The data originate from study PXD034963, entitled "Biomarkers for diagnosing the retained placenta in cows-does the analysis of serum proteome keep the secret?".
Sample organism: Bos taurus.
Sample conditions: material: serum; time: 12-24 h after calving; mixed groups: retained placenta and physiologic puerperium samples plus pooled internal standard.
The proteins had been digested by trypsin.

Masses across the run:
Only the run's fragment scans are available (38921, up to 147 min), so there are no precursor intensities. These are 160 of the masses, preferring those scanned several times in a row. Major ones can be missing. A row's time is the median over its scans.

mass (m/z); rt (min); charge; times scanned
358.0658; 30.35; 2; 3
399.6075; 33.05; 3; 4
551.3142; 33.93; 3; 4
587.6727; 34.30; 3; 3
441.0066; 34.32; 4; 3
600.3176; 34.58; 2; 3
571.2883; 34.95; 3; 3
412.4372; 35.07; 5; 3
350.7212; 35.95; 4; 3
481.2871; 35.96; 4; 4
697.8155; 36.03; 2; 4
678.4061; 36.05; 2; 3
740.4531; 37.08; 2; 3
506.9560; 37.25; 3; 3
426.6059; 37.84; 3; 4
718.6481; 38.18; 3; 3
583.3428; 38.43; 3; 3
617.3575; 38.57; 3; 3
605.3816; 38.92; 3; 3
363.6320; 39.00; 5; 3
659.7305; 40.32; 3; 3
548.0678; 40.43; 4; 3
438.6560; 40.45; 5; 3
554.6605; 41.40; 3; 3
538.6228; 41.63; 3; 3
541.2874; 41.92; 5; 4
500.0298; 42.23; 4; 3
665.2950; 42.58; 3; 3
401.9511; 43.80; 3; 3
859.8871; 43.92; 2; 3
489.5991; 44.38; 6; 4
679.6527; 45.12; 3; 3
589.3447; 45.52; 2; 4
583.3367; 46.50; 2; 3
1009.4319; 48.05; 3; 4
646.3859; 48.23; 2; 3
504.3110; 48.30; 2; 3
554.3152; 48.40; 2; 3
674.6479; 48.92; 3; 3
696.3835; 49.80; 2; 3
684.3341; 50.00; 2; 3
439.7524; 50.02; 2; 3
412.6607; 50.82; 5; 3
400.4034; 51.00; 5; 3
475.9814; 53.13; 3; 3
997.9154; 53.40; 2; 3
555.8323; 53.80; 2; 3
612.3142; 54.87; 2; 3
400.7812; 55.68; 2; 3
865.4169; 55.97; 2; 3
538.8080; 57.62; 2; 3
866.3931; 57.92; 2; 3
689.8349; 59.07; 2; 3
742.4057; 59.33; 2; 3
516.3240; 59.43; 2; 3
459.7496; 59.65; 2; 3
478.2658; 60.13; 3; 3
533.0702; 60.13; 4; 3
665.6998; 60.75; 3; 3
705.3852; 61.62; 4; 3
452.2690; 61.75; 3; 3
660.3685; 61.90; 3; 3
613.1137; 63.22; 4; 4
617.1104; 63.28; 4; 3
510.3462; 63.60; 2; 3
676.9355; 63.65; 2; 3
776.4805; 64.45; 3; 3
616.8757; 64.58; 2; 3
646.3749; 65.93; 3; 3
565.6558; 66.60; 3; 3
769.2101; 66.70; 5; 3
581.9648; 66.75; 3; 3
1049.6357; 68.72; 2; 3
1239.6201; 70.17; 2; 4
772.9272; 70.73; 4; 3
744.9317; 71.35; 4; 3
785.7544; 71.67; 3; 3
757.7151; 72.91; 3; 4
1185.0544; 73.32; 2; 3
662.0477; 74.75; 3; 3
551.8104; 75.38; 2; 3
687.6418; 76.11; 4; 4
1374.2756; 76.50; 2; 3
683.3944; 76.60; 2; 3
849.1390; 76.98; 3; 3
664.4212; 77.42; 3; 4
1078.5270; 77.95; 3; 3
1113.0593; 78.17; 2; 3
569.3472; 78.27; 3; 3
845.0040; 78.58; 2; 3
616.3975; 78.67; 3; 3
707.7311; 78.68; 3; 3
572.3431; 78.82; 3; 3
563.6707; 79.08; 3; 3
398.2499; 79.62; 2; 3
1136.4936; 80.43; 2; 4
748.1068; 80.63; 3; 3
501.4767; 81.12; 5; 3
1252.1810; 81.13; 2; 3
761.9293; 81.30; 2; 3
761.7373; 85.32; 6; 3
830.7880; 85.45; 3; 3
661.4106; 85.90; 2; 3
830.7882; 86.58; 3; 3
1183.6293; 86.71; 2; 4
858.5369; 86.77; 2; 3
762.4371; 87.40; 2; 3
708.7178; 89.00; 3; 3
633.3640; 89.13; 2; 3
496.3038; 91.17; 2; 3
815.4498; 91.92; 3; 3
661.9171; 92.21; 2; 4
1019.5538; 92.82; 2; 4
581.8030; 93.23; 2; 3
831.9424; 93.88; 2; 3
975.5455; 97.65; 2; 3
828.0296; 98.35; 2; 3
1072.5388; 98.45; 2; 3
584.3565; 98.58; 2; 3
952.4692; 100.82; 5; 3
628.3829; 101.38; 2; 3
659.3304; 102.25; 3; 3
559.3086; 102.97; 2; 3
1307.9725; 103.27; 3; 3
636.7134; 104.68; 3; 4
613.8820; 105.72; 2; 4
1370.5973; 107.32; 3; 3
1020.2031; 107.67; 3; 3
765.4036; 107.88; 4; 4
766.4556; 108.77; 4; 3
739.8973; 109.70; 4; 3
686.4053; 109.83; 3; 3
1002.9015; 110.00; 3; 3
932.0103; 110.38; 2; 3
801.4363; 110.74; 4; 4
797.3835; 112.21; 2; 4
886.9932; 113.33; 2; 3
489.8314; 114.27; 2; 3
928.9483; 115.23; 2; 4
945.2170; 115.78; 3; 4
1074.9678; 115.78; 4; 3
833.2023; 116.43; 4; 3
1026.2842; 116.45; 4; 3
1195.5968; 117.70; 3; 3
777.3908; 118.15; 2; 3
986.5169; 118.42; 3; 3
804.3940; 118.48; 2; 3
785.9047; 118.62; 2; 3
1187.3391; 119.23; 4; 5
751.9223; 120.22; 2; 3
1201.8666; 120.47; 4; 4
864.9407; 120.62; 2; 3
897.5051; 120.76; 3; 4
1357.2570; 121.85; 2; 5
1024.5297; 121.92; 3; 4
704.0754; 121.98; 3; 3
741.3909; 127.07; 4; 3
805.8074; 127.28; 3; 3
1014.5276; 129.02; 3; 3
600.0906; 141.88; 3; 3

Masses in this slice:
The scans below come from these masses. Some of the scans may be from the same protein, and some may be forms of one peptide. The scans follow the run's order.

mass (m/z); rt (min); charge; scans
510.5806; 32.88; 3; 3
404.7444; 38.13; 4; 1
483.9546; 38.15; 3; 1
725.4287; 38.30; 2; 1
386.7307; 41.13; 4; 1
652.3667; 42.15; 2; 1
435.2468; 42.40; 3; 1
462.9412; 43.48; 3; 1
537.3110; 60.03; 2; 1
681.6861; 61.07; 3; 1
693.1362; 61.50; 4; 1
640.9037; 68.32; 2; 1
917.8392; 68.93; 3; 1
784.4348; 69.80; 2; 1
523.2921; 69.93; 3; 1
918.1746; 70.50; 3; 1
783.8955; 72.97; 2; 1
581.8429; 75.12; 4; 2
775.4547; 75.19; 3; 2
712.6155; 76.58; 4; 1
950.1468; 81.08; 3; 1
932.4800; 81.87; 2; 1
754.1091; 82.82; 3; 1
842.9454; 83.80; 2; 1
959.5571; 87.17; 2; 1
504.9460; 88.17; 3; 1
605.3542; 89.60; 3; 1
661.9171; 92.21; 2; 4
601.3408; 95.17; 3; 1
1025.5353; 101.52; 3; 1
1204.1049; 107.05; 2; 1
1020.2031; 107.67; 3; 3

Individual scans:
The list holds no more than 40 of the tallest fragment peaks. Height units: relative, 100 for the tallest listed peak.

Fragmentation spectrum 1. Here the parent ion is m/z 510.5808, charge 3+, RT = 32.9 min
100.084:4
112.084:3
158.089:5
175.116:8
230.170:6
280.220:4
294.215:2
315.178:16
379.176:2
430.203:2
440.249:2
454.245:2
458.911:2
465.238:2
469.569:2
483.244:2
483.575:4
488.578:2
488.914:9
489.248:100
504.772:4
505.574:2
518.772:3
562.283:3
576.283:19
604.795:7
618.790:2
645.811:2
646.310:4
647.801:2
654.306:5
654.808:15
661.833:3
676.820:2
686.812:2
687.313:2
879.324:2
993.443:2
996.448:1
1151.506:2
Putative peptide: (tmt)-K(tmt)C(cam)C(cam)EDGM(ox)R 99%
Protein: Complement C3 (C3, Q2UVX4)
What each peak is:
489.248: parent-CH4SO^3+
576.283: b5^2+
315.178: y3-CH4SO
175.116: y1
604.795: b6^2+
230.170: tag ion
158.089: y1-NH3
518.772: b4^2+
379.176: y3
454.245: b3^2+
294.215: b1^2+
430.203: y4-CH4SO

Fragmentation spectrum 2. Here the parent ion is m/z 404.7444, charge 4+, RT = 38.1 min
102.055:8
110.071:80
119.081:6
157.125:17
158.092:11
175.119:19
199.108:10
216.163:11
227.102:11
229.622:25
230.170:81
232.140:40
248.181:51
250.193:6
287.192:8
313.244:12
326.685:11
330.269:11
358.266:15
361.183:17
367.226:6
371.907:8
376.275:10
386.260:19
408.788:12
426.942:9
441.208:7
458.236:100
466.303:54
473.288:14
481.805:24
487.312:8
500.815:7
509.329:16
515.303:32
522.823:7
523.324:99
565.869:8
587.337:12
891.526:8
Putative peptide: TK(tmt)K(tmt)DNIPEGR 99%
Protein: Complement C3 (C3, Q2UVX4)
What each peak is:
458.236: y4
523.324: b5^2+
230.170: tag ion
466.303: b4^2+
232.140: y2
229.622: y4^2+
175.119: y1
361.183: y3
408.788: b3^2+
587.337: int(K(tmt)DN)
227.102: int(PE)
158.092: y1-NH3
199.108: int(PE-CO)
102.055: imm(E)
441.208: y4-NH3

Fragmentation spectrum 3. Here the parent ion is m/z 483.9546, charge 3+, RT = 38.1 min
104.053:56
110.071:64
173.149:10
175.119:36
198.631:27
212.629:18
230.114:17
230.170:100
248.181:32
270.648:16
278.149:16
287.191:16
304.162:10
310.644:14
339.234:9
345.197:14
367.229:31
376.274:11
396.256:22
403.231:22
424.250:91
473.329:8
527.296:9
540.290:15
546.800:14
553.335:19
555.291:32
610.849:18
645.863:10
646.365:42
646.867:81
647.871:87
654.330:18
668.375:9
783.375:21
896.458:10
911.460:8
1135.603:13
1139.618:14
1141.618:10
Putative peptide: not identified

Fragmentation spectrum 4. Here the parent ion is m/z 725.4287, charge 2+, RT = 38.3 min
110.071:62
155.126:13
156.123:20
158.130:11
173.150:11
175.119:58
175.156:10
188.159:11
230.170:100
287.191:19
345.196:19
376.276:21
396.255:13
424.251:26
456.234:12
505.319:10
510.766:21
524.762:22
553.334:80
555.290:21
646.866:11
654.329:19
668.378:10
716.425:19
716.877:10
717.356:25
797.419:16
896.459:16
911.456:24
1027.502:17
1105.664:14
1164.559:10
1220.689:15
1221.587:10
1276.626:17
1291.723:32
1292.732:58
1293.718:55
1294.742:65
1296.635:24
Putative peptide: (tmt)-N(deam)GGK(tmt)EEK(tmt) 95%
Protein: Complement C3 (C3, Q2UVX4)
What each peak is:
230.170: tag ion
553.334: y6^2+
376.276: y1
345.196: b1
716.425: parent-H2O^2+
1105.664: y6
505.319: y2

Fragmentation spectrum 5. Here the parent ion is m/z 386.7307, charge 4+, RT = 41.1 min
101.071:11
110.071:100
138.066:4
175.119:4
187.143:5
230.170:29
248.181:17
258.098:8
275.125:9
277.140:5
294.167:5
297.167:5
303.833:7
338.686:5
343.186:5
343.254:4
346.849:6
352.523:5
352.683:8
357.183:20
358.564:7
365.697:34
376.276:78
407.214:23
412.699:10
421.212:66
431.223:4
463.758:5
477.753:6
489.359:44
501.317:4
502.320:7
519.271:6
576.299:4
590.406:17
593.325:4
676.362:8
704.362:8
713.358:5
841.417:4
Putative peptide: HHRPGQQITLK(tmt) 99%
Protein: Complement C3 (C3, Q2UVX4)
What each peak is:
110.071: imm(H)
376.276: y1
421.212: b7^2+
489.359: y2
230.170: tag ion
357.183: b6^2+
590.406: y3
101.071: imm(Q)
412.699: b7-NH3^2+
275.125: b2
519.271: b9-H2O^2+
477.753: b8^2+
294.167: int(HR)
713.358: b6
352.523: b9^3+
841.417: b7
138.066: b2^2+
431.223: b3

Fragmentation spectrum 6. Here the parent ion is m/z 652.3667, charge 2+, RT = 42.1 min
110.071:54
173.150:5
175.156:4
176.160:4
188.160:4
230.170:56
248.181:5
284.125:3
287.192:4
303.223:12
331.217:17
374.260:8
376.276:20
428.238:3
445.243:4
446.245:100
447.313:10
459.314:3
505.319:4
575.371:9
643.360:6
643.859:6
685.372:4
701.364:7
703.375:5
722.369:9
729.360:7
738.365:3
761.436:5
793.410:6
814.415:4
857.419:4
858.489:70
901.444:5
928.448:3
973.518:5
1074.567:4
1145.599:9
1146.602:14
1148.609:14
Putative peptide: (tmt)-TDPGEQAK(tmt) 99%
Protein: Complement C3 (C3, Q2UVX4)
What each peak is:
446.245: b2
858.489: y6
230.170: tag ion
376.276: y1
331.217: b1
303.223: a1
447.313: y2
575.371: y3
701.364: a5
729.360: b5
643.859: parent-NH3^2+
643.360: parent-H2O^2+
973.518: y7
761.436: y5
857.419: b6
284.125: int(PGE)
428.238: b2-H2O

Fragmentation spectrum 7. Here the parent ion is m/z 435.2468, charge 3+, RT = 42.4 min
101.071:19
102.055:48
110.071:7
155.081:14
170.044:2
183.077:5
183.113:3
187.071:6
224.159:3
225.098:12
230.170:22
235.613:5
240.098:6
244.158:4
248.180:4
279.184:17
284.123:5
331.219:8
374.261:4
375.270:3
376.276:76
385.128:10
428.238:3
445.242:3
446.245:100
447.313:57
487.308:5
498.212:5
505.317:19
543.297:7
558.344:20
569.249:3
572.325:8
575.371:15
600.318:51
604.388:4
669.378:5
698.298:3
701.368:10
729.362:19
The same neutral mass as scan 6, in a different charge state and at about the same time. Recurring here: that scan's b1, b2, b5, y1, y2 and y3.
Putative peptide: (tmt)-TDPGEQAK(tmt) 99%
Protein: Complement C3 (C3, Q2UVX4)
What each peak is:
446.245: b2
376.276: y1
447.313: y2
600.318: b4
102.055: imm(E)
230.170: tag ion
558.344: y3-NH3
101.071: imm(Q)
729.362: b5
575.371: y3
155.081: int(PG)
701.368: a5
331.219: b1
572.325: a4
543.297: b3
187.071: int(GE)
284.123: int(PGE)
428.238: b2-H2O
224.159: y2^2+

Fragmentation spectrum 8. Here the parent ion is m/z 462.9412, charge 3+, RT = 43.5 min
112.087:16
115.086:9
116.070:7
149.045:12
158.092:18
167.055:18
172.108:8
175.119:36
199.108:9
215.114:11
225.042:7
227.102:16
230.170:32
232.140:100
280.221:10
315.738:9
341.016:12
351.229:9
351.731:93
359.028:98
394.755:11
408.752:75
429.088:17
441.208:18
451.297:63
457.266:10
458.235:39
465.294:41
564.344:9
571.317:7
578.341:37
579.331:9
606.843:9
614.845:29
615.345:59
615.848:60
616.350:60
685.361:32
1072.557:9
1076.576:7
Against scan 2, this peptide measures about 229.15 Da lighter. Shared peaks include that scan's y1, y2 and y4. Moved by the same mass, divided by the ion's charge: that scan's b4^2+ to 351.731 (b2^2+ here), b5^2+ to 408.752 (b3^2+ here).
Putative peptide: (tmt)-K(tmt)DNIPEGR 99%
Protein: Complement C3 (C3, Q2UVX4)
What each peak is:
232.140: y2
351.731: b2^2+
408.752: b3^2+
465.294: b4^2+
458.235: y4
578.341: b6^2+
175.119: y1
685.361: y6
230.170: tag ion
441.208: y4-NH3
158.092: y1-NH3
112.087: imm(R-NH3)
227.102: int(PE)
215.114: y2-NH3
457.266: parent-NH3^3+
199.108: int(PE-CO)
571.317: y5

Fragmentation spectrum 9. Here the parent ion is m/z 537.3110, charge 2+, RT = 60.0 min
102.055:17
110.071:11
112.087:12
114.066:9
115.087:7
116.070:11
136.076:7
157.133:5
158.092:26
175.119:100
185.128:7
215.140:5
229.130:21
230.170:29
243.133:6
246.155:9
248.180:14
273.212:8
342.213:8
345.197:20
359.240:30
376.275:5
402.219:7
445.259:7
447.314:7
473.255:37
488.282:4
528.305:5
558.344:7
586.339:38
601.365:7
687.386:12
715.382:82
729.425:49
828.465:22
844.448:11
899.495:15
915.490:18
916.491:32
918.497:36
Putative peptide: (tmt)-DGALELAR 99%
Protein: Complement C3 (C3, Q2UVX4)
What each peak is:
175.119: y1
715.382: b5
729.425: y7
586.339: b4
473.255: b3
359.240: y3
230.170: tag ion
158.092: y1-NH3
828.465: b6
229.130: y2-NH3
345.197: b1
102.055: imm(E)
899.495: b7
687.386: a5
112.087: imm(R-NH3)
246.155: y2
342.213: y3-NH3
445.259: a3
558.344: a4
185.128: int(AL)
601.365: y5
402.219: b2
243.133: int(LE)
157.133: int(AL-CO)
528.305: parent-H2O^2+
215.140: int(LE-CO)
488.282: y4

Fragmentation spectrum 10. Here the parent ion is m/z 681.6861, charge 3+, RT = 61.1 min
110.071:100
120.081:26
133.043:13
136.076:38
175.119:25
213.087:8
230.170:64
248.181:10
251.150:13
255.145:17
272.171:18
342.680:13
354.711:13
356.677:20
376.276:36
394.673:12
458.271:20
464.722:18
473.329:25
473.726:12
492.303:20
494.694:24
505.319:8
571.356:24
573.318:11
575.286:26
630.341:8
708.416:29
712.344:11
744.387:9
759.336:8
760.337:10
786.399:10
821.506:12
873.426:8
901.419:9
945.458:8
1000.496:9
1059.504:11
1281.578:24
Putative peptide: (tmt)-NTQGNSNNYLHLSVPR 90%
Protein: Complement C3 (C3, Q2UVX4)
What each peak is:
110.071: imm(H)
230.170: tag ion
136.076: imm(Y)
708.416: y6
175.119: y1
571.356: y5
458.271: y4
272.171: y2
255.145: y2-NH3
354.711: y6^2+
251.150: int(LH)
821.506: y7
1059.504: b8
573.318: b3
744.387: b5
945.458: b7
630.341: b4

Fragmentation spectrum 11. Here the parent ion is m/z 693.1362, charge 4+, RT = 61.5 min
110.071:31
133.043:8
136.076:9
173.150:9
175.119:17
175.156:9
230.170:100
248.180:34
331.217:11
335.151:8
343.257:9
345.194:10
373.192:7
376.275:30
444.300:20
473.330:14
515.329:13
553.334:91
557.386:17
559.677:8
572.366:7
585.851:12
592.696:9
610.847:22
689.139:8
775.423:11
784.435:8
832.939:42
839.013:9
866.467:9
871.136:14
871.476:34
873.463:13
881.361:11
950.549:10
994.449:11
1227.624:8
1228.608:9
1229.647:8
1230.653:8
Putative peptide: (tmt)-DSC(cam)MGTLVVK(tmt)N(deam)GGK(tmt)EEK(tmt) 99%
Protein: Complement C3 (C3, Q2UVX4)
What each peak is:
230.170: tag ion
553.334: y6^2+
832.939: b11^2+
376.275: y1
610.847: y7^2+
881.361: b6
994.449: b7
331.217: y4^3+
775.423: b10^2+
345.194: b1
839.013: y9^2+
592.696: y10^3+
559.677: y9^3+
133.043: imm(C(cam))

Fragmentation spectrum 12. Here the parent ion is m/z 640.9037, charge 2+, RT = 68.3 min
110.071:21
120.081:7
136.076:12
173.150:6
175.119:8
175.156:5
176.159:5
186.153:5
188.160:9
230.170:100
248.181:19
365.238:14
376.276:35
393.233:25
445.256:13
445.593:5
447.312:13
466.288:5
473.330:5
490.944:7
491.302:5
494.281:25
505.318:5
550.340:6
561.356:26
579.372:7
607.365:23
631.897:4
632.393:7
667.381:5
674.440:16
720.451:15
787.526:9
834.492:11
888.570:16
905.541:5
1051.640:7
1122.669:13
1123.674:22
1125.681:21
Putative peptide: (tmt)-YTLINAK(tmt) 99%
Protein: Complement C3 (C3, Q2UVX4)
What each peak is:
230.170: tag ion
376.276: y1
561.356: y3
393.233: b1
494.281: b2
607.365: b3
674.440: y4
888.570: y6
720.451: b4
365.238: a1
447.312: y2
136.076: imm(Y)
834.492: b5
787.526: y5
632.393: parent-NH3^2+
579.372: a3
466.288: a2
631.897: parent-H2O^2+

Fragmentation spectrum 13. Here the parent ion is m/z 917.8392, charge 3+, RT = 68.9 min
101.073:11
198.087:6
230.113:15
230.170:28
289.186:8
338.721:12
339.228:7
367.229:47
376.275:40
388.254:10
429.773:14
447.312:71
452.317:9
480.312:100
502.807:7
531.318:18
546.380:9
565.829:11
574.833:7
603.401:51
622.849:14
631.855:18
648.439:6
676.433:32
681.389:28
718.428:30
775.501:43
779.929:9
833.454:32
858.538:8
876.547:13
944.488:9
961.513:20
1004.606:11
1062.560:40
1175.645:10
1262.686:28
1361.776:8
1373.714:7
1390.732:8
Putative peptide: (tmt)-HIPVVTQGSNVQSLTQDDGVAK(tmt) 99%
Protein: Complement C3 (C3, Q2UVX4)
What each peak is:
480.312: b2
447.312: y2
603.401: y4
367.229: b1
775.501: b5
376.275: y1
1062.560: y8
833.454: y6
676.433: b4
718.428: y5
230.170: tag ion
681.389: b11^2+
961.513: y7
531.318: b8^2+
631.855: b10^2+
230.113: int(TQ)
429.773: b6-H2O^2+
622.849: b10-H2O^2+
876.547: b6
338.721: b4^2+
1004.606: b7
565.829: b9-H2O^2+
388.254: b5^2+
1175.645: y9
452.317: a2
779.929: b13-H2O^2+
546.380: y3
944.488: y7-NH3
289.186: b3^2+
1390.732: y11
858.538: b6-H2O
1361.776: b11
502.807: b7^2+
574.833: b9^2+
1373.714: y11-NH3
648.439: a4

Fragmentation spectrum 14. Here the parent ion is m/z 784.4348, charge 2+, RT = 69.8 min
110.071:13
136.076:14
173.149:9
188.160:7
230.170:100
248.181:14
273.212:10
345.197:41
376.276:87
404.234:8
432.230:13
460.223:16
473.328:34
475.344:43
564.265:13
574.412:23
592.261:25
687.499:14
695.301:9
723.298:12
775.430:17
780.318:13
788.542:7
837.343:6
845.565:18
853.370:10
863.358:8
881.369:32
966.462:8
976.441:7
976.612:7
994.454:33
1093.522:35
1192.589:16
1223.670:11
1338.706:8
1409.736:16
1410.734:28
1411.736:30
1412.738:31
Relative to scan 11, the neutral mass is about 1201.66 Da lighter. Recurring here: scan 11's b1, b6, b7 and y1.
Putative peptide: (tmt)-DSC(cam)MGTLVVK(tmt) 99%
Protein: Complement C3 (C3, Q2UVX4)
What each peak is:
230.170: tag ion
376.276: y1
475.344: y2
345.197: b1
1093.522: b8
994.454: b7
881.369: b6
592.261: b3
574.412: y3
845.565: y6
775.430: parent-H2O^2+
1192.589: b9
687.499: y4
564.265: a3
780.318: b5
432.230: b2
723.298: b4
1223.670: y9
853.370: a6
695.301: a4
404.234: a2
863.358: b6-H2O
966.462: a7
976.612: y7
976.441: b7-H2O
788.542: y5

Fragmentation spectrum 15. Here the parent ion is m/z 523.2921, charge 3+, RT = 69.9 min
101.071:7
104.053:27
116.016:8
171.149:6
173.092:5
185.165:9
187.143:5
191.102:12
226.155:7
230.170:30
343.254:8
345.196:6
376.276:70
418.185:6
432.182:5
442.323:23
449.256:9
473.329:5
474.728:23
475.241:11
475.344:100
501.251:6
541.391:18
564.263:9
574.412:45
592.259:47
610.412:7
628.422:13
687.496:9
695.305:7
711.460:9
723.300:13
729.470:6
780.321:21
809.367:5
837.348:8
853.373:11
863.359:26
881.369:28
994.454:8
Same neutral mass as scan 14, at another charge and at about the same time. The peaks in common include that scan's b4, b5, b6, b7, y1, y2, y3 and y4.
Putative peptide: (tmt)-DSC(cam)MGTLVVK(tmt) 99%
Protein: Complement C3 (C3, Q2UVX4)
What each peak is:
475.344: y2
376.276: y1
592.259: b3
574.412: y3
230.170: tag ion
881.369: b6
104.053: imm(M)
863.359: b6-H2O
780.321: b5
723.300: b4
853.373: a6
687.496: y4
564.263: a3
994.454: b7
695.305: a4
345.196: b1

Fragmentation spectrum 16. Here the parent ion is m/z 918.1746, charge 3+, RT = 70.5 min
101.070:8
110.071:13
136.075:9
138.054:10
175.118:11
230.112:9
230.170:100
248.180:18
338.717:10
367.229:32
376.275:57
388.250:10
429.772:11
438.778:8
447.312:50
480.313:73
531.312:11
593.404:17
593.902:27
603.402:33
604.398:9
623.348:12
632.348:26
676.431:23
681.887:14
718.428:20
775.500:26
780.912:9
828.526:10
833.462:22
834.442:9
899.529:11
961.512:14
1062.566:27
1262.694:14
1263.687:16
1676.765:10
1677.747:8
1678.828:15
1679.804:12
Compared with scan 13, the neutral mass is about 1.01 Da heavier. Shared peaks include that scan's b8^2+, y1, y2, y4, y5, y6, y7 and y8. Moved by the same mass, divided by the ion's charge: that scan's b10^2+ to 632.348, b11^2+ to 681.887.
Putative peptide: (tmt)-HIPVVTQGSN(deam)VQSLTQDDGVAK(tmt) 90%
Protein: Complement C3 (C3, Q2UVX4)
What each peak is:
230.170: tag ion
480.313: b2
376.275: y1
447.312: y2
603.402: y4
367.229: b1
1062.566: y8
632.348: b10^2+
775.500: b5
676.431: b4
833.462: y6
718.428: y5
1263.687: b10
961.512: y7
681.887: b11^2+
110.071: imm(H)
623.348: b10-H2O^2+
429.772: b6-H2O^2+
531.312: b8^2+
388.250: b5^2+
338.717: b4^2+
230.112: int(TQ)
780.912: b13-NH3^2+
438.778: b6^2+
101.070: imm(Q)

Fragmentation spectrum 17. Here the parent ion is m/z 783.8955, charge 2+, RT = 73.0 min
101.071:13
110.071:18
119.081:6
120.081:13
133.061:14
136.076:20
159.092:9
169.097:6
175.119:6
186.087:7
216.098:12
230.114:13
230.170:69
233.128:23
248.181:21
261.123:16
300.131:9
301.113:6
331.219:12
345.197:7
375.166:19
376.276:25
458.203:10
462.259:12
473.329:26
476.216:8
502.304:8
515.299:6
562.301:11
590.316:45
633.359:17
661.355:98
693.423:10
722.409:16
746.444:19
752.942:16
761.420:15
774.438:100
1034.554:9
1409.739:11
Putative peptide: (tmt)-TMQALPYNTQGN 99%
Protein: Complement C3 (C3, Q2UVX4)
What each peak is:
774.438: b5
661.355: b4
230.170: tag ion
590.316: b3
233.128: int(PY-CO)
136.076: imm(Y)
746.444: a5
375.166: int(PYN)
633.359: a4
261.123: int(PY)
133.061: y1
101.071: imm(Q)
230.114: int(TQ)
216.098: int(NT)
462.259: b2
331.219: b1
300.131: y3-H2O
1034.554: b7
476.216: int(PYNT)
186.087: int(QG)
301.113: y3-NH3

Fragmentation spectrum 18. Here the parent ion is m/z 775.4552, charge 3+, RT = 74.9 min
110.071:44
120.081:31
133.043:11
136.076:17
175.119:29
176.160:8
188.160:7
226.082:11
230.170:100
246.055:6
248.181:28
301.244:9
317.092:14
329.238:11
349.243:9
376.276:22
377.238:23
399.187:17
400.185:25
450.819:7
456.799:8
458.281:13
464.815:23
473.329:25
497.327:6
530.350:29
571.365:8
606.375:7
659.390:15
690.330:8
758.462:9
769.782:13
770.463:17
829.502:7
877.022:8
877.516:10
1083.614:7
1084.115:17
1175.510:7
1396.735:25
Putative peptide: (tmt)-VELK(tmt)PGETLNVNFHLR 99%
Protein: Complement C3 (C3, Q2UVX4)
What each peak is:
230.170: tag ion
110.071: imm(H)
120.081: imm(F)
175.119: y1
1396.735: y12
464.815: b4^2+
770.463: b10^2+
769.782: parent-NH3^3+
458.281: b2
329.238: b1
877.516: b12^2+ iso1
301.244: a1
877.022: b12^2+
571.365: b3
606.375: b7^2+

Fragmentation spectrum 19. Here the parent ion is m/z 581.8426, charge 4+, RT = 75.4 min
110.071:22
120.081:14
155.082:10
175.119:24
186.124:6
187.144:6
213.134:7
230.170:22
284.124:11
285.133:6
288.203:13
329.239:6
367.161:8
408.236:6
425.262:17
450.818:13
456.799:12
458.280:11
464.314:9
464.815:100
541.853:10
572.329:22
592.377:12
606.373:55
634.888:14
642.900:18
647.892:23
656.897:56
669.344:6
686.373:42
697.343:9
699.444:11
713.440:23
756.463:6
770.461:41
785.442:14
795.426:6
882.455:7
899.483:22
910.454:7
The same neutral mass as scan 18, in a different charge state and at about the same time. The peaks in common include that scan's b1, b2, b4^2+, b7^2+, b10^2+ and y1.
Putative peptide: (tmt)-VELK(tmt)PGETLNVNFHLR 99%
Protein: Complement C3 (C3, Q2UVX4)
What each peak is:
464.815: b4^2+
656.897: b8^2+
606.373: b7^2+
686.373: y5
770.461: b10^2+
175.119: y1
713.440: b9^2+
647.892: b8-H2O^2+
230.170: tag ion
572.329: y4
110.071: imm(H)
899.483: y7
425.262: y3
785.442: y6
120.081: imm(F)
288.203: y2
284.124: int(PGE)
458.280: b2
541.853: b6^2+
155.082: int(PG)
213.134: y3^2+
882.455: y7-NH3
285.133: int(FH)
408.236: y3-NH3
669.344: y5-NH3
329.239: b1

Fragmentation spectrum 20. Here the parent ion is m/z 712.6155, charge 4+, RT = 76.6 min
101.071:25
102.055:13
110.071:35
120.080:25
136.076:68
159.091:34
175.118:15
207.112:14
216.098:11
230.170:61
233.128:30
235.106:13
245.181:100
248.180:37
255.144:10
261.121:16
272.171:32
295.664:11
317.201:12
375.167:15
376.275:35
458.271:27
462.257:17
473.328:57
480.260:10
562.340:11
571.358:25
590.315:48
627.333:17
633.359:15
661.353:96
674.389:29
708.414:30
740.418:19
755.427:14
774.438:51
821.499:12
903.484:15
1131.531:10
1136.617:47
Relative to scan 10, this peptide measures about 804.40 Da heavier. Shared peaks include that scan's y1, y2, y4, y5, y6 and y7.
Putative peptide: (tmt)-TMQALPYNTQGNSNNYLHLSVPR 90%
Protein: Complement C3 (C3, Q2UVX4)
What each peak is:
661.353: b4
136.076: imm(Y)
230.170: tag ion
774.438: b5
590.315: b3
110.071: imm(H)
272.171: y2
233.128: int(PY-CO)
708.414: y6
458.271: y4
571.358: y5
101.071: imm(Q)
462.257: b2
261.121: int(PY)
633.359: a4
375.167: int(PYN)
175.118: y1
821.499: y7
216.098: int(NT)
255.144: y2-NH3

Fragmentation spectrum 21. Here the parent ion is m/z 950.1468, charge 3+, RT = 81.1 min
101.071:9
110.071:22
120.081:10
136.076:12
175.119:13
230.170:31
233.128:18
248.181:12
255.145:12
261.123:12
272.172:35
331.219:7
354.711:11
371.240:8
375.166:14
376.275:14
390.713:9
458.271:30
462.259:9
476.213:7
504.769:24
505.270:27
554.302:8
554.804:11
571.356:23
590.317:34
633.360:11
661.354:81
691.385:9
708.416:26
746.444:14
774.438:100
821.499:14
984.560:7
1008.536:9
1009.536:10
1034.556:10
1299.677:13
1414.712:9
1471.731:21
Against scan 20, the neutral mass is about 0.99 Da heavier. Recurring here: scan 20's b4, b5, y1, y2, y4, y5, y6 and y7.
Putative peptide: (tmt)-TMQALPYNTQGN(deam)SNNYLHLSVPR 95%
Protein: Complement C3 (C3, Q2UVX4)
What each peak is:
774.438: b5
661.354: b4
272.172: y2
590.317: b3
230.170: tag ion
458.271: y4
708.416: y6
571.356: y5
110.071: imm(H)
1471.731: y13
233.128: int(PY-CO)
375.166: int(PYN)
821.499: y7
746.444: a5
1299.677: y11
175.119: y1
136.076: imm(Y)
255.145: y2-NH3
261.123: int(PY)
633.360: a4
354.711: y6^2+
1034.556: b7
101.071: imm(Q)
1414.712: y12
462.259: b2
691.385: y6-NH3
371.240: y3
331.219: b1
984.560: y8
476.213: int(PYNT)

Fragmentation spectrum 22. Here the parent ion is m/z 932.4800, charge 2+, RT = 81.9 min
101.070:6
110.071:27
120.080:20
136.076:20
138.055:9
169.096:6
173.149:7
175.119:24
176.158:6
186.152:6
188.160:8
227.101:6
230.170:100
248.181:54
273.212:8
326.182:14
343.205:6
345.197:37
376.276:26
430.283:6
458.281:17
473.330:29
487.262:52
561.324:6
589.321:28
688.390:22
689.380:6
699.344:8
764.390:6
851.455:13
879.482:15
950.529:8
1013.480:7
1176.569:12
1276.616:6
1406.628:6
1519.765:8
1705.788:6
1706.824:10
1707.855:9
Putative peptide: (tmt)-DLMVYVTNPDGSPAR 99%
Protein: Complement C3 (C3, Q2UVX4)
What each peak is:
230.170: tag ion
487.262: y5
345.197: b1
589.321: b3
175.119: y1
688.390: b4
136.076: imm(Y)
458.281: b2
326.182: y3-NH3
851.455: b5
1176.569: y11
950.529: b6
699.344: y7
1519.765: y14
169.096: int(PA)
343.205: y3
430.283: a2
561.324: a3

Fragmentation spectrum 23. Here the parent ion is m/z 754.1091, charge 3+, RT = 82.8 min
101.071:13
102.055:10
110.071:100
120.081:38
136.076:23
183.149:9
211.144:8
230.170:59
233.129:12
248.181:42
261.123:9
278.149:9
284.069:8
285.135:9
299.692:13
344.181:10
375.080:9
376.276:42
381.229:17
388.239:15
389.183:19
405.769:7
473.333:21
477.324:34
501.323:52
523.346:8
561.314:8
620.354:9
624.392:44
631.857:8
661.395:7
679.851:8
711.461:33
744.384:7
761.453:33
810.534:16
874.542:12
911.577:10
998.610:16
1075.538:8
Putative peptide: (tmt)-TGIPIVTSPYQIHFTK(tmt) 99%
Protein: Complement C3 (C3, Q2UVX4)
What each peak is:
110.071: imm(H)
230.170: tag ion
501.323: b3
624.392: y3
376.276: y1
120.081: imm(F)
477.324: y2
761.453: y4
711.461: b5
136.076: imm(Y)
473.333: a3
389.183: int(PYQ)
381.229: y4^2+
998.610: b8
810.534: b6
388.239: b2
101.071: imm(Q)
233.129: int(PY-CO)
874.542: y5
911.577: b7
285.135: int(HF)
183.149: int(IP-CO)
261.123: int(PY)
631.857: y8^2+
211.144: int(IP)

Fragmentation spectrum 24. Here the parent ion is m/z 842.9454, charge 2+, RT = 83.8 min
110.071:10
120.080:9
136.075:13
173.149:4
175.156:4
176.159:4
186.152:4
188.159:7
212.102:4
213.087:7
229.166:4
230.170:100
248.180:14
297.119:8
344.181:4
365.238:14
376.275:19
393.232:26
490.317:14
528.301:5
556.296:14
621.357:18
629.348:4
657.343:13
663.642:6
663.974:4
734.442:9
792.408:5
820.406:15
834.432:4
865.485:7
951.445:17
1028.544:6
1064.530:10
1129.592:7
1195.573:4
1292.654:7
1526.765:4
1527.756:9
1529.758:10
Putative peptide: (tmt)-YYTYMIMNK(tmt) 99%
Protein: Complement C3 (C3, Q2UVX4)
What each peak is:
230.170: tag ion
393.232: b1
376.275: y1
621.357: y3
951.445: b5
820.406: b4
556.296: b2
490.317: y2
365.238: a1
657.343: b3
136.075: imm(Y)
1064.530: b6
734.442: y4
865.485: y5
1292.654: y8
1129.592: y7
1028.544: y6
528.301: a2
792.408: a4
834.432: parent-NH3^2+
1195.573: b7
629.348: a3

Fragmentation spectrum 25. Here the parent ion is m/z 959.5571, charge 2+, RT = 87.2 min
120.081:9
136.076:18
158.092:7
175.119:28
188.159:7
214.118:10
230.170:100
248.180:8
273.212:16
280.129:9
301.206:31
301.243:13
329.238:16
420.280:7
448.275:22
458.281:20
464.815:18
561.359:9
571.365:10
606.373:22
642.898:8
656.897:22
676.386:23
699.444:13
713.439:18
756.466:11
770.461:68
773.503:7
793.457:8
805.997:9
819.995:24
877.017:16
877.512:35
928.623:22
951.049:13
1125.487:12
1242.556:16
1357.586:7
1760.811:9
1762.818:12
Relative to scan 19, the neutral mass is about 406.24 Da lighter. Shared peaks include that scan's b1, b2, b7^2+, b8^2+, b9^2+ and b10^2+. Moved by the same mass: scan 19's y5 to 280.129 (y2 here).
Putative peptide: (tmt)-VELK(tmt)PGETLNVNF 99%
Protein: Complement C3 (C3, Q2UVX4)
What each peak is:
230.170: tag ion
770.461: b10^2+
819.995: b11^2+
656.897: b8^2+
606.373: b7^2+
928.623: b4
458.281: b2
713.439: b9^2+
329.238: b1
877.017: b12^2+
301.243: a1
951.049: parent-NH3^2+
571.365: b3
280.129: y2
120.081: imm(F)

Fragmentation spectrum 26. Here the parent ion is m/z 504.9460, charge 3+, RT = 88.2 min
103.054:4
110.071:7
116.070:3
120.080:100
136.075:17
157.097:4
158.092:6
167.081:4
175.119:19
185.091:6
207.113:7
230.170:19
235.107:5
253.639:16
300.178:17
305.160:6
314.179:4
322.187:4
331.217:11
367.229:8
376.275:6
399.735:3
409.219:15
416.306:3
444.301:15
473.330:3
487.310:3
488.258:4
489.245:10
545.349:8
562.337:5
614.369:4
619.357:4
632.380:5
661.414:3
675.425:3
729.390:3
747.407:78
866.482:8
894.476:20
Putative peptide: (tmt)-TITSDFIPSFR 99%
Protein: Complement C3 (C3, Q2UVX4)
What each peak is:
120.080: imm(F)
747.407: b5
894.476: b6
175.119: y1
230.170: tag ion
253.639: y4^2+
409.219: y3
444.301: b2
331.217: b1
489.245: y4-NH3
545.349: b3
866.482: a6
207.113: int(SF-CO)
305.160: y2-NH3
158.092: y1-NH3
185.091: int(PS)
235.107: int(SF)
632.380: b4
157.097: int(PS-CO)
167.081: int(PS-H2O)
614.369: b4-H2O
488.258: y4-H2O
619.357: y5
322.187: y2
729.390: b5-H2O
416.306: a2

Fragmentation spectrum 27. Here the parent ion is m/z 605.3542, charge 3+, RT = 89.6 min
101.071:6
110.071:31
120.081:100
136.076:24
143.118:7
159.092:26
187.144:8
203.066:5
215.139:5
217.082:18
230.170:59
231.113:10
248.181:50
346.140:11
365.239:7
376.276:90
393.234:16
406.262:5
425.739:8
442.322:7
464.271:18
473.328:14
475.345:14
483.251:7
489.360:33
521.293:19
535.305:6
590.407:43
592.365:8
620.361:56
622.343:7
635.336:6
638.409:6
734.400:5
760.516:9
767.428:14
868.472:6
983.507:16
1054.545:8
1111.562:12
Putative peptide: (tmt)-YAGVFTDAGLTLK(tmt) 99%
Protein: Complement C3 (C3, Q2UVX4)
What each peak is:
120.081: imm(F)
376.276: y1
230.170: tag ion
620.361: b4
590.407: y3
489.360: y2
136.076: imm(Y)
521.293: b3
464.271: b2
217.082: int(TD)
393.234: b1
983.507: b7
767.428: b5
1111.562: b9
760.516: y5
592.365: a4
187.144: int(LT-CO)
1054.545: b8
365.239: a1
868.472: b6
215.139: int(LT)

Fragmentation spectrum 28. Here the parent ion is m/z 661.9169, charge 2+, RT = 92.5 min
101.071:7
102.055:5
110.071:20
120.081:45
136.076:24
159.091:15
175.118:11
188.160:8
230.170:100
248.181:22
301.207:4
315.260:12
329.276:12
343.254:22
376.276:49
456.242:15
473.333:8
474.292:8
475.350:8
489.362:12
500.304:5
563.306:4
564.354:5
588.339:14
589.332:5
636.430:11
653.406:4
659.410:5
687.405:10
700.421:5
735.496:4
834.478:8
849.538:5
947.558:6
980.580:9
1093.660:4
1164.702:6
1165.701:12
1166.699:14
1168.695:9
Putative peptide: (tmt)-LMNVFLK(tmt) 99%
Protein: Complement C3 (C3, Q2UVX4)
What each peak is:
230.170: tag ion
376.276: y1
120.081: imm(F)
343.254: b1
588.339: b3
489.362: y2
315.260: a1
636.430: y3
687.405: b4
980.580: y6
834.478: b5
474.292: b2
947.558: b6
659.410: a4
849.538: y5
735.496: y4
653.406: parent-NH3^2+

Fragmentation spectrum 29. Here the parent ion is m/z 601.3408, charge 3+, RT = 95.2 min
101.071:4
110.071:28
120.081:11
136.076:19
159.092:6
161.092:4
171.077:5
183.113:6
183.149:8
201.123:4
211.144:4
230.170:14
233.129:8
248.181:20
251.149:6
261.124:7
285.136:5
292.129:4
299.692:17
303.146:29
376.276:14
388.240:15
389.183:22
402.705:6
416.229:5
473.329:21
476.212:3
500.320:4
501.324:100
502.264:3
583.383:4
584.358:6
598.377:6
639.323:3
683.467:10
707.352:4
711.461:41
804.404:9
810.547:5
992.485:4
Compared with scan 23, this peptide measures about 458.30 Da lighter. Shared peaks include that scan's b2, b3 and b5. Shifted by that mass, divided by the ion's charge: that scan's y4 to 303.146 (y2 here), y5 to 416.229 (y3 here), y8^2+ to 402.705 (y6^2+ here).
Putative peptide: (tmt)-TGIPIVTSPYQIHF 99%
Protein: Complement C3 (C3, Q2UVX4)
What each peak is:
501.324: b3
711.461: b5
303.146: y2
110.071: imm(H)
389.183: int(PYQ)
473.329: a3
136.076: imm(Y)
388.240: b2
230.170: tag ion
120.081: imm(F)
683.467: a5
804.404: y6
233.129: int(PY-CO)
183.149: int(IP-CO)
261.124: int(PY)
402.705: y6^2+
183.113: int(VT-H2O)
598.377: b4
251.149: int(IH)
416.229: y3
285.136: y2-H2O
211.144: int(IP)
992.485: y8
292.129: int(YQ)
101.071: imm(Q)
201.123: int(VT)
707.352: y5
476.212: int(SPYQ)
502.264: int(PYQI)
639.323: int(PYQIH)

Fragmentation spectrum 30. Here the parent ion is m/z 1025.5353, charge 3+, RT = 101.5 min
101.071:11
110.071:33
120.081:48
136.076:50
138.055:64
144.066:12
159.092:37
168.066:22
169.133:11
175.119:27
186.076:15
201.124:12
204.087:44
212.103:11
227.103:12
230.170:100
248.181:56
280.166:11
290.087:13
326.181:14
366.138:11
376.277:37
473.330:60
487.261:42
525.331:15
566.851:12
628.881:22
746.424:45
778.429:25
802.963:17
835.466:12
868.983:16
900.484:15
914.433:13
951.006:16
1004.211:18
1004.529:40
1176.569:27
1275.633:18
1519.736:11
Compared with scan 22, the neutral mass is about 1210.64 Da heavier. Shared peaks include that scan's y1, y5 and y11.
Putative peptide: (tmt)-FFK(tmt)PAM(ox)PFDLMVYVTNPDGSPAR 85%
Protein: Complement C3 (C3, Q2UVX4)
What each peak is:
230.170: tag ion
136.076: imm(Y)
120.081: imm(F)
487.261: y5
175.119: y1
1176.569: y11
778.429: b9^2+
1275.633: y12
900.484: b11^2+
525.331: b5^2+
326.181: y3-NH3
914.433: y9

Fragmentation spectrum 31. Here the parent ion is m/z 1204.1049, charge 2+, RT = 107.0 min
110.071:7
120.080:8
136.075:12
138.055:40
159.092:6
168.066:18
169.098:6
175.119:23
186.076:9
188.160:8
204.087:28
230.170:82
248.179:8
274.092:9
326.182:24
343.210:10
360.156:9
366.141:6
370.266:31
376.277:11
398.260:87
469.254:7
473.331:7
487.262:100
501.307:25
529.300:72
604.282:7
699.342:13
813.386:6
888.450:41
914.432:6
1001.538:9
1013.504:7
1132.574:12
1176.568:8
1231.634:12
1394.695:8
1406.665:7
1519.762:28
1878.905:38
Against scan 22, this peptide measures about 543.25 Da heavier. The peaks in common include scan 22's y1, y3, y5, y7, y11 and y14. Moved by the same mass: that scan's b1 to 888.450 (b6 here), b2 to 1001.538 (b7 here), b3 to 1132.574 (b8 here), b4 to 1231.634 (b9 here), b5 to 1394.695 (b10 here).
Putative peptide: (tmt)-PAMPFDLMVYVTNPDGSPAR 99%
Protein: Complement C3 (C3, Q2UVX4)
What each peak is:
487.262: y5
398.260: b2
230.170: tag ion
529.300: b3
888.450: b6
1878.905: y17
370.266: a2
1519.762: y14
501.307: a3
326.182: y3-NH3
175.119: y1
699.342: y7
1231.634: b9
1132.574: b8
136.075: imm(Y)
343.210: y3
360.156: int(PFD)
1001.538: b7
120.080: imm(F)
1176.568: y11
1394.695: b10
1406.665: y13
604.282: int(PFDLM)
469.254: y5-H2O
1013.504: y10
169.098: int(PA)
914.432: y9
813.386: y8

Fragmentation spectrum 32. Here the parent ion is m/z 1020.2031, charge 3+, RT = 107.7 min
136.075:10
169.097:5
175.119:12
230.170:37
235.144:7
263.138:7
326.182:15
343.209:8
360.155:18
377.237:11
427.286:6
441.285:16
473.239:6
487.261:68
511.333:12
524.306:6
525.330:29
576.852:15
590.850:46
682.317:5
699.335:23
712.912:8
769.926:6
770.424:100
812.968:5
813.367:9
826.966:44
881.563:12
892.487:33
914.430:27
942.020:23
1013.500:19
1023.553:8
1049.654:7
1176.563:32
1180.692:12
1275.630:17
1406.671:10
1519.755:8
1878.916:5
Compared with scan 30, the neutral mass is about 16.00 Da lighter. Shared peaks include scan 30's b5^2+, y1, y5, y9, y11 and y12. Moved by the same mass, divided by the ion's charge: scan 30's b9^2+ to 770.424, b11^2+ to 892.487.
Putative peptide: (tmt)-FFK(tmt)PAMPFDLMVYVTNPDGSPAR 99%
Protein: Complement C3 (C3, Q2UVX4)
What each peak is:
770.424: b9^2+
487.261: y5
590.850: b6^2+
826.966: b10^2+
230.170: tag ion
892.487: b11^2+
1176.563: y11
525.330: b5^2+
914.430: y9
942.020: b12^2+
699.335: y7
1013.500: y10
360.155: int(PFD)
1275.630: y12
441.285: b3^2+
326.182: y3-NH3
881.563: b3
175.119: y1
1180.692: b6
377.237: b1
136.075: imm(Y)
1406.671: y13
1519.755: y14
343.209: y3
1023.553: b13^2+
712.912: b8^2+
235.144: int(VY-CO)
263.138: int(VY)
1049.654: b5
524.306: b2
473.239: int(PFDL)
169.097: int(PA)
682.317: y7-NH3
1878.916: y17

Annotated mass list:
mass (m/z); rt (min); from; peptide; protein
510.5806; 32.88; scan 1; (tmt)-K(tmt)C(cam)C(cam)EDGM(ox)R; C3
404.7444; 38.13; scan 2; TK(tmt)K(tmt)DNIPEGR; C3
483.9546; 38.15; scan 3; unassigned; -
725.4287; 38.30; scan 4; (tmt)-N(deam)GGK(tmt)EEK(tmt); C3
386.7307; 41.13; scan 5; HHRPGQQITLK(tmt); C3
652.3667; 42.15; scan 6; (tmt)-TDPGEQAK(tmt); C3
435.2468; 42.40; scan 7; (tmt)-TDPGEQAK(tmt); C3
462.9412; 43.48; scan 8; (tmt)-K(tmt)DNIPEGR; C3
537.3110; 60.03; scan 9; (tmt)-DGALELAR; C3
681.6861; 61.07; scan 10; (tmt)-NTQGNSNNYLHLSVPR; C3
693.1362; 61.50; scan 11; (tmt)-DSC(cam)MGTLVVK(tmt)N(deam)GGK(tmt)EEK(tmt); C3
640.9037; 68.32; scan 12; (tmt)-YTLINAK(tmt); C3
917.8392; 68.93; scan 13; (tmt)-HIPVVTQGSNVQSLTQDDGVAK(tmt); C3
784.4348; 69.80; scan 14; (tmt)-DSC(cam)MGTLVVK(tmt); C3
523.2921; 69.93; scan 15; (tmt)-DSC(cam)MGTLVVK(tmt); C3
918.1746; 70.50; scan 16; (tmt)-HIPVVTQGSN(deam)VQSLTQDDGVAK(tmt); C3
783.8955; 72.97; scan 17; (tmt)-TMQALPYNTQGN; C3
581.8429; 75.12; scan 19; (tmt)-VELK(tmt)PGETLNVNFHLR; C3
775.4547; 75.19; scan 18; (tmt)-VELK(tmt)PGETLNVNFHLR; C3
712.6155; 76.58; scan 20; (tmt)-TMQALPYNTQGNSNNYLHLSVPR; C3
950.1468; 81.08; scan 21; (tmt)-TMQALPYNTQGN(deam)SNNYLHLSVPR; C3
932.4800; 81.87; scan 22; (tmt)-DLMVYVTNPDGSPAR; C3
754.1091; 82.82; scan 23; (tmt)-TGIPIVTSPYQIHFTK(tmt); C3
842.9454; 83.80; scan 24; (tmt)-YYTYMIMNK(tmt); C3
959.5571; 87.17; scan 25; (tmt)-VELK(tmt)PGETLNVNF; C3
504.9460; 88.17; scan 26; (tmt)-TITSDFIPSFR; C3
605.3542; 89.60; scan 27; (tmt)-YAGVFTDAGLTLK(tmt); C3
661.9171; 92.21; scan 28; (tmt)-LMNVFLK(tmt); C3
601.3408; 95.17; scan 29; (tmt)-TGIPIVTSPYQIHF; C3
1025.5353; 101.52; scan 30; (tmt)-FFK(tmt)PAM(ox)PFDLMVYVTNPDGSPAR; C3
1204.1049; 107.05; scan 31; (tmt)-PAMPFDLMVYVTNPDGSPAR; C3
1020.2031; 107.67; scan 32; (tmt)-FFK(tmt)PAMPFDLMVYVTNPDGSPAR; C3

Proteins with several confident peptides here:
- Scans 1, 2, 4, 5, 6, 7, 8, 9, 10, 11, 12, 13, 14, 15, 16, 17, 18, 19, 20, 21, 22, 23, 24, 25, 26, 27, 28, 29, 30, 31 and 32: 25 peptides of Complement C3 (C3, Q2UVX4). These scans cover residues 343-358, 362-406, 424-433, 438-484, 487-495, 518-528, 533-539, 555-582, 633-645, 690-697, 739-746 and 789-795 of its 1661 residues.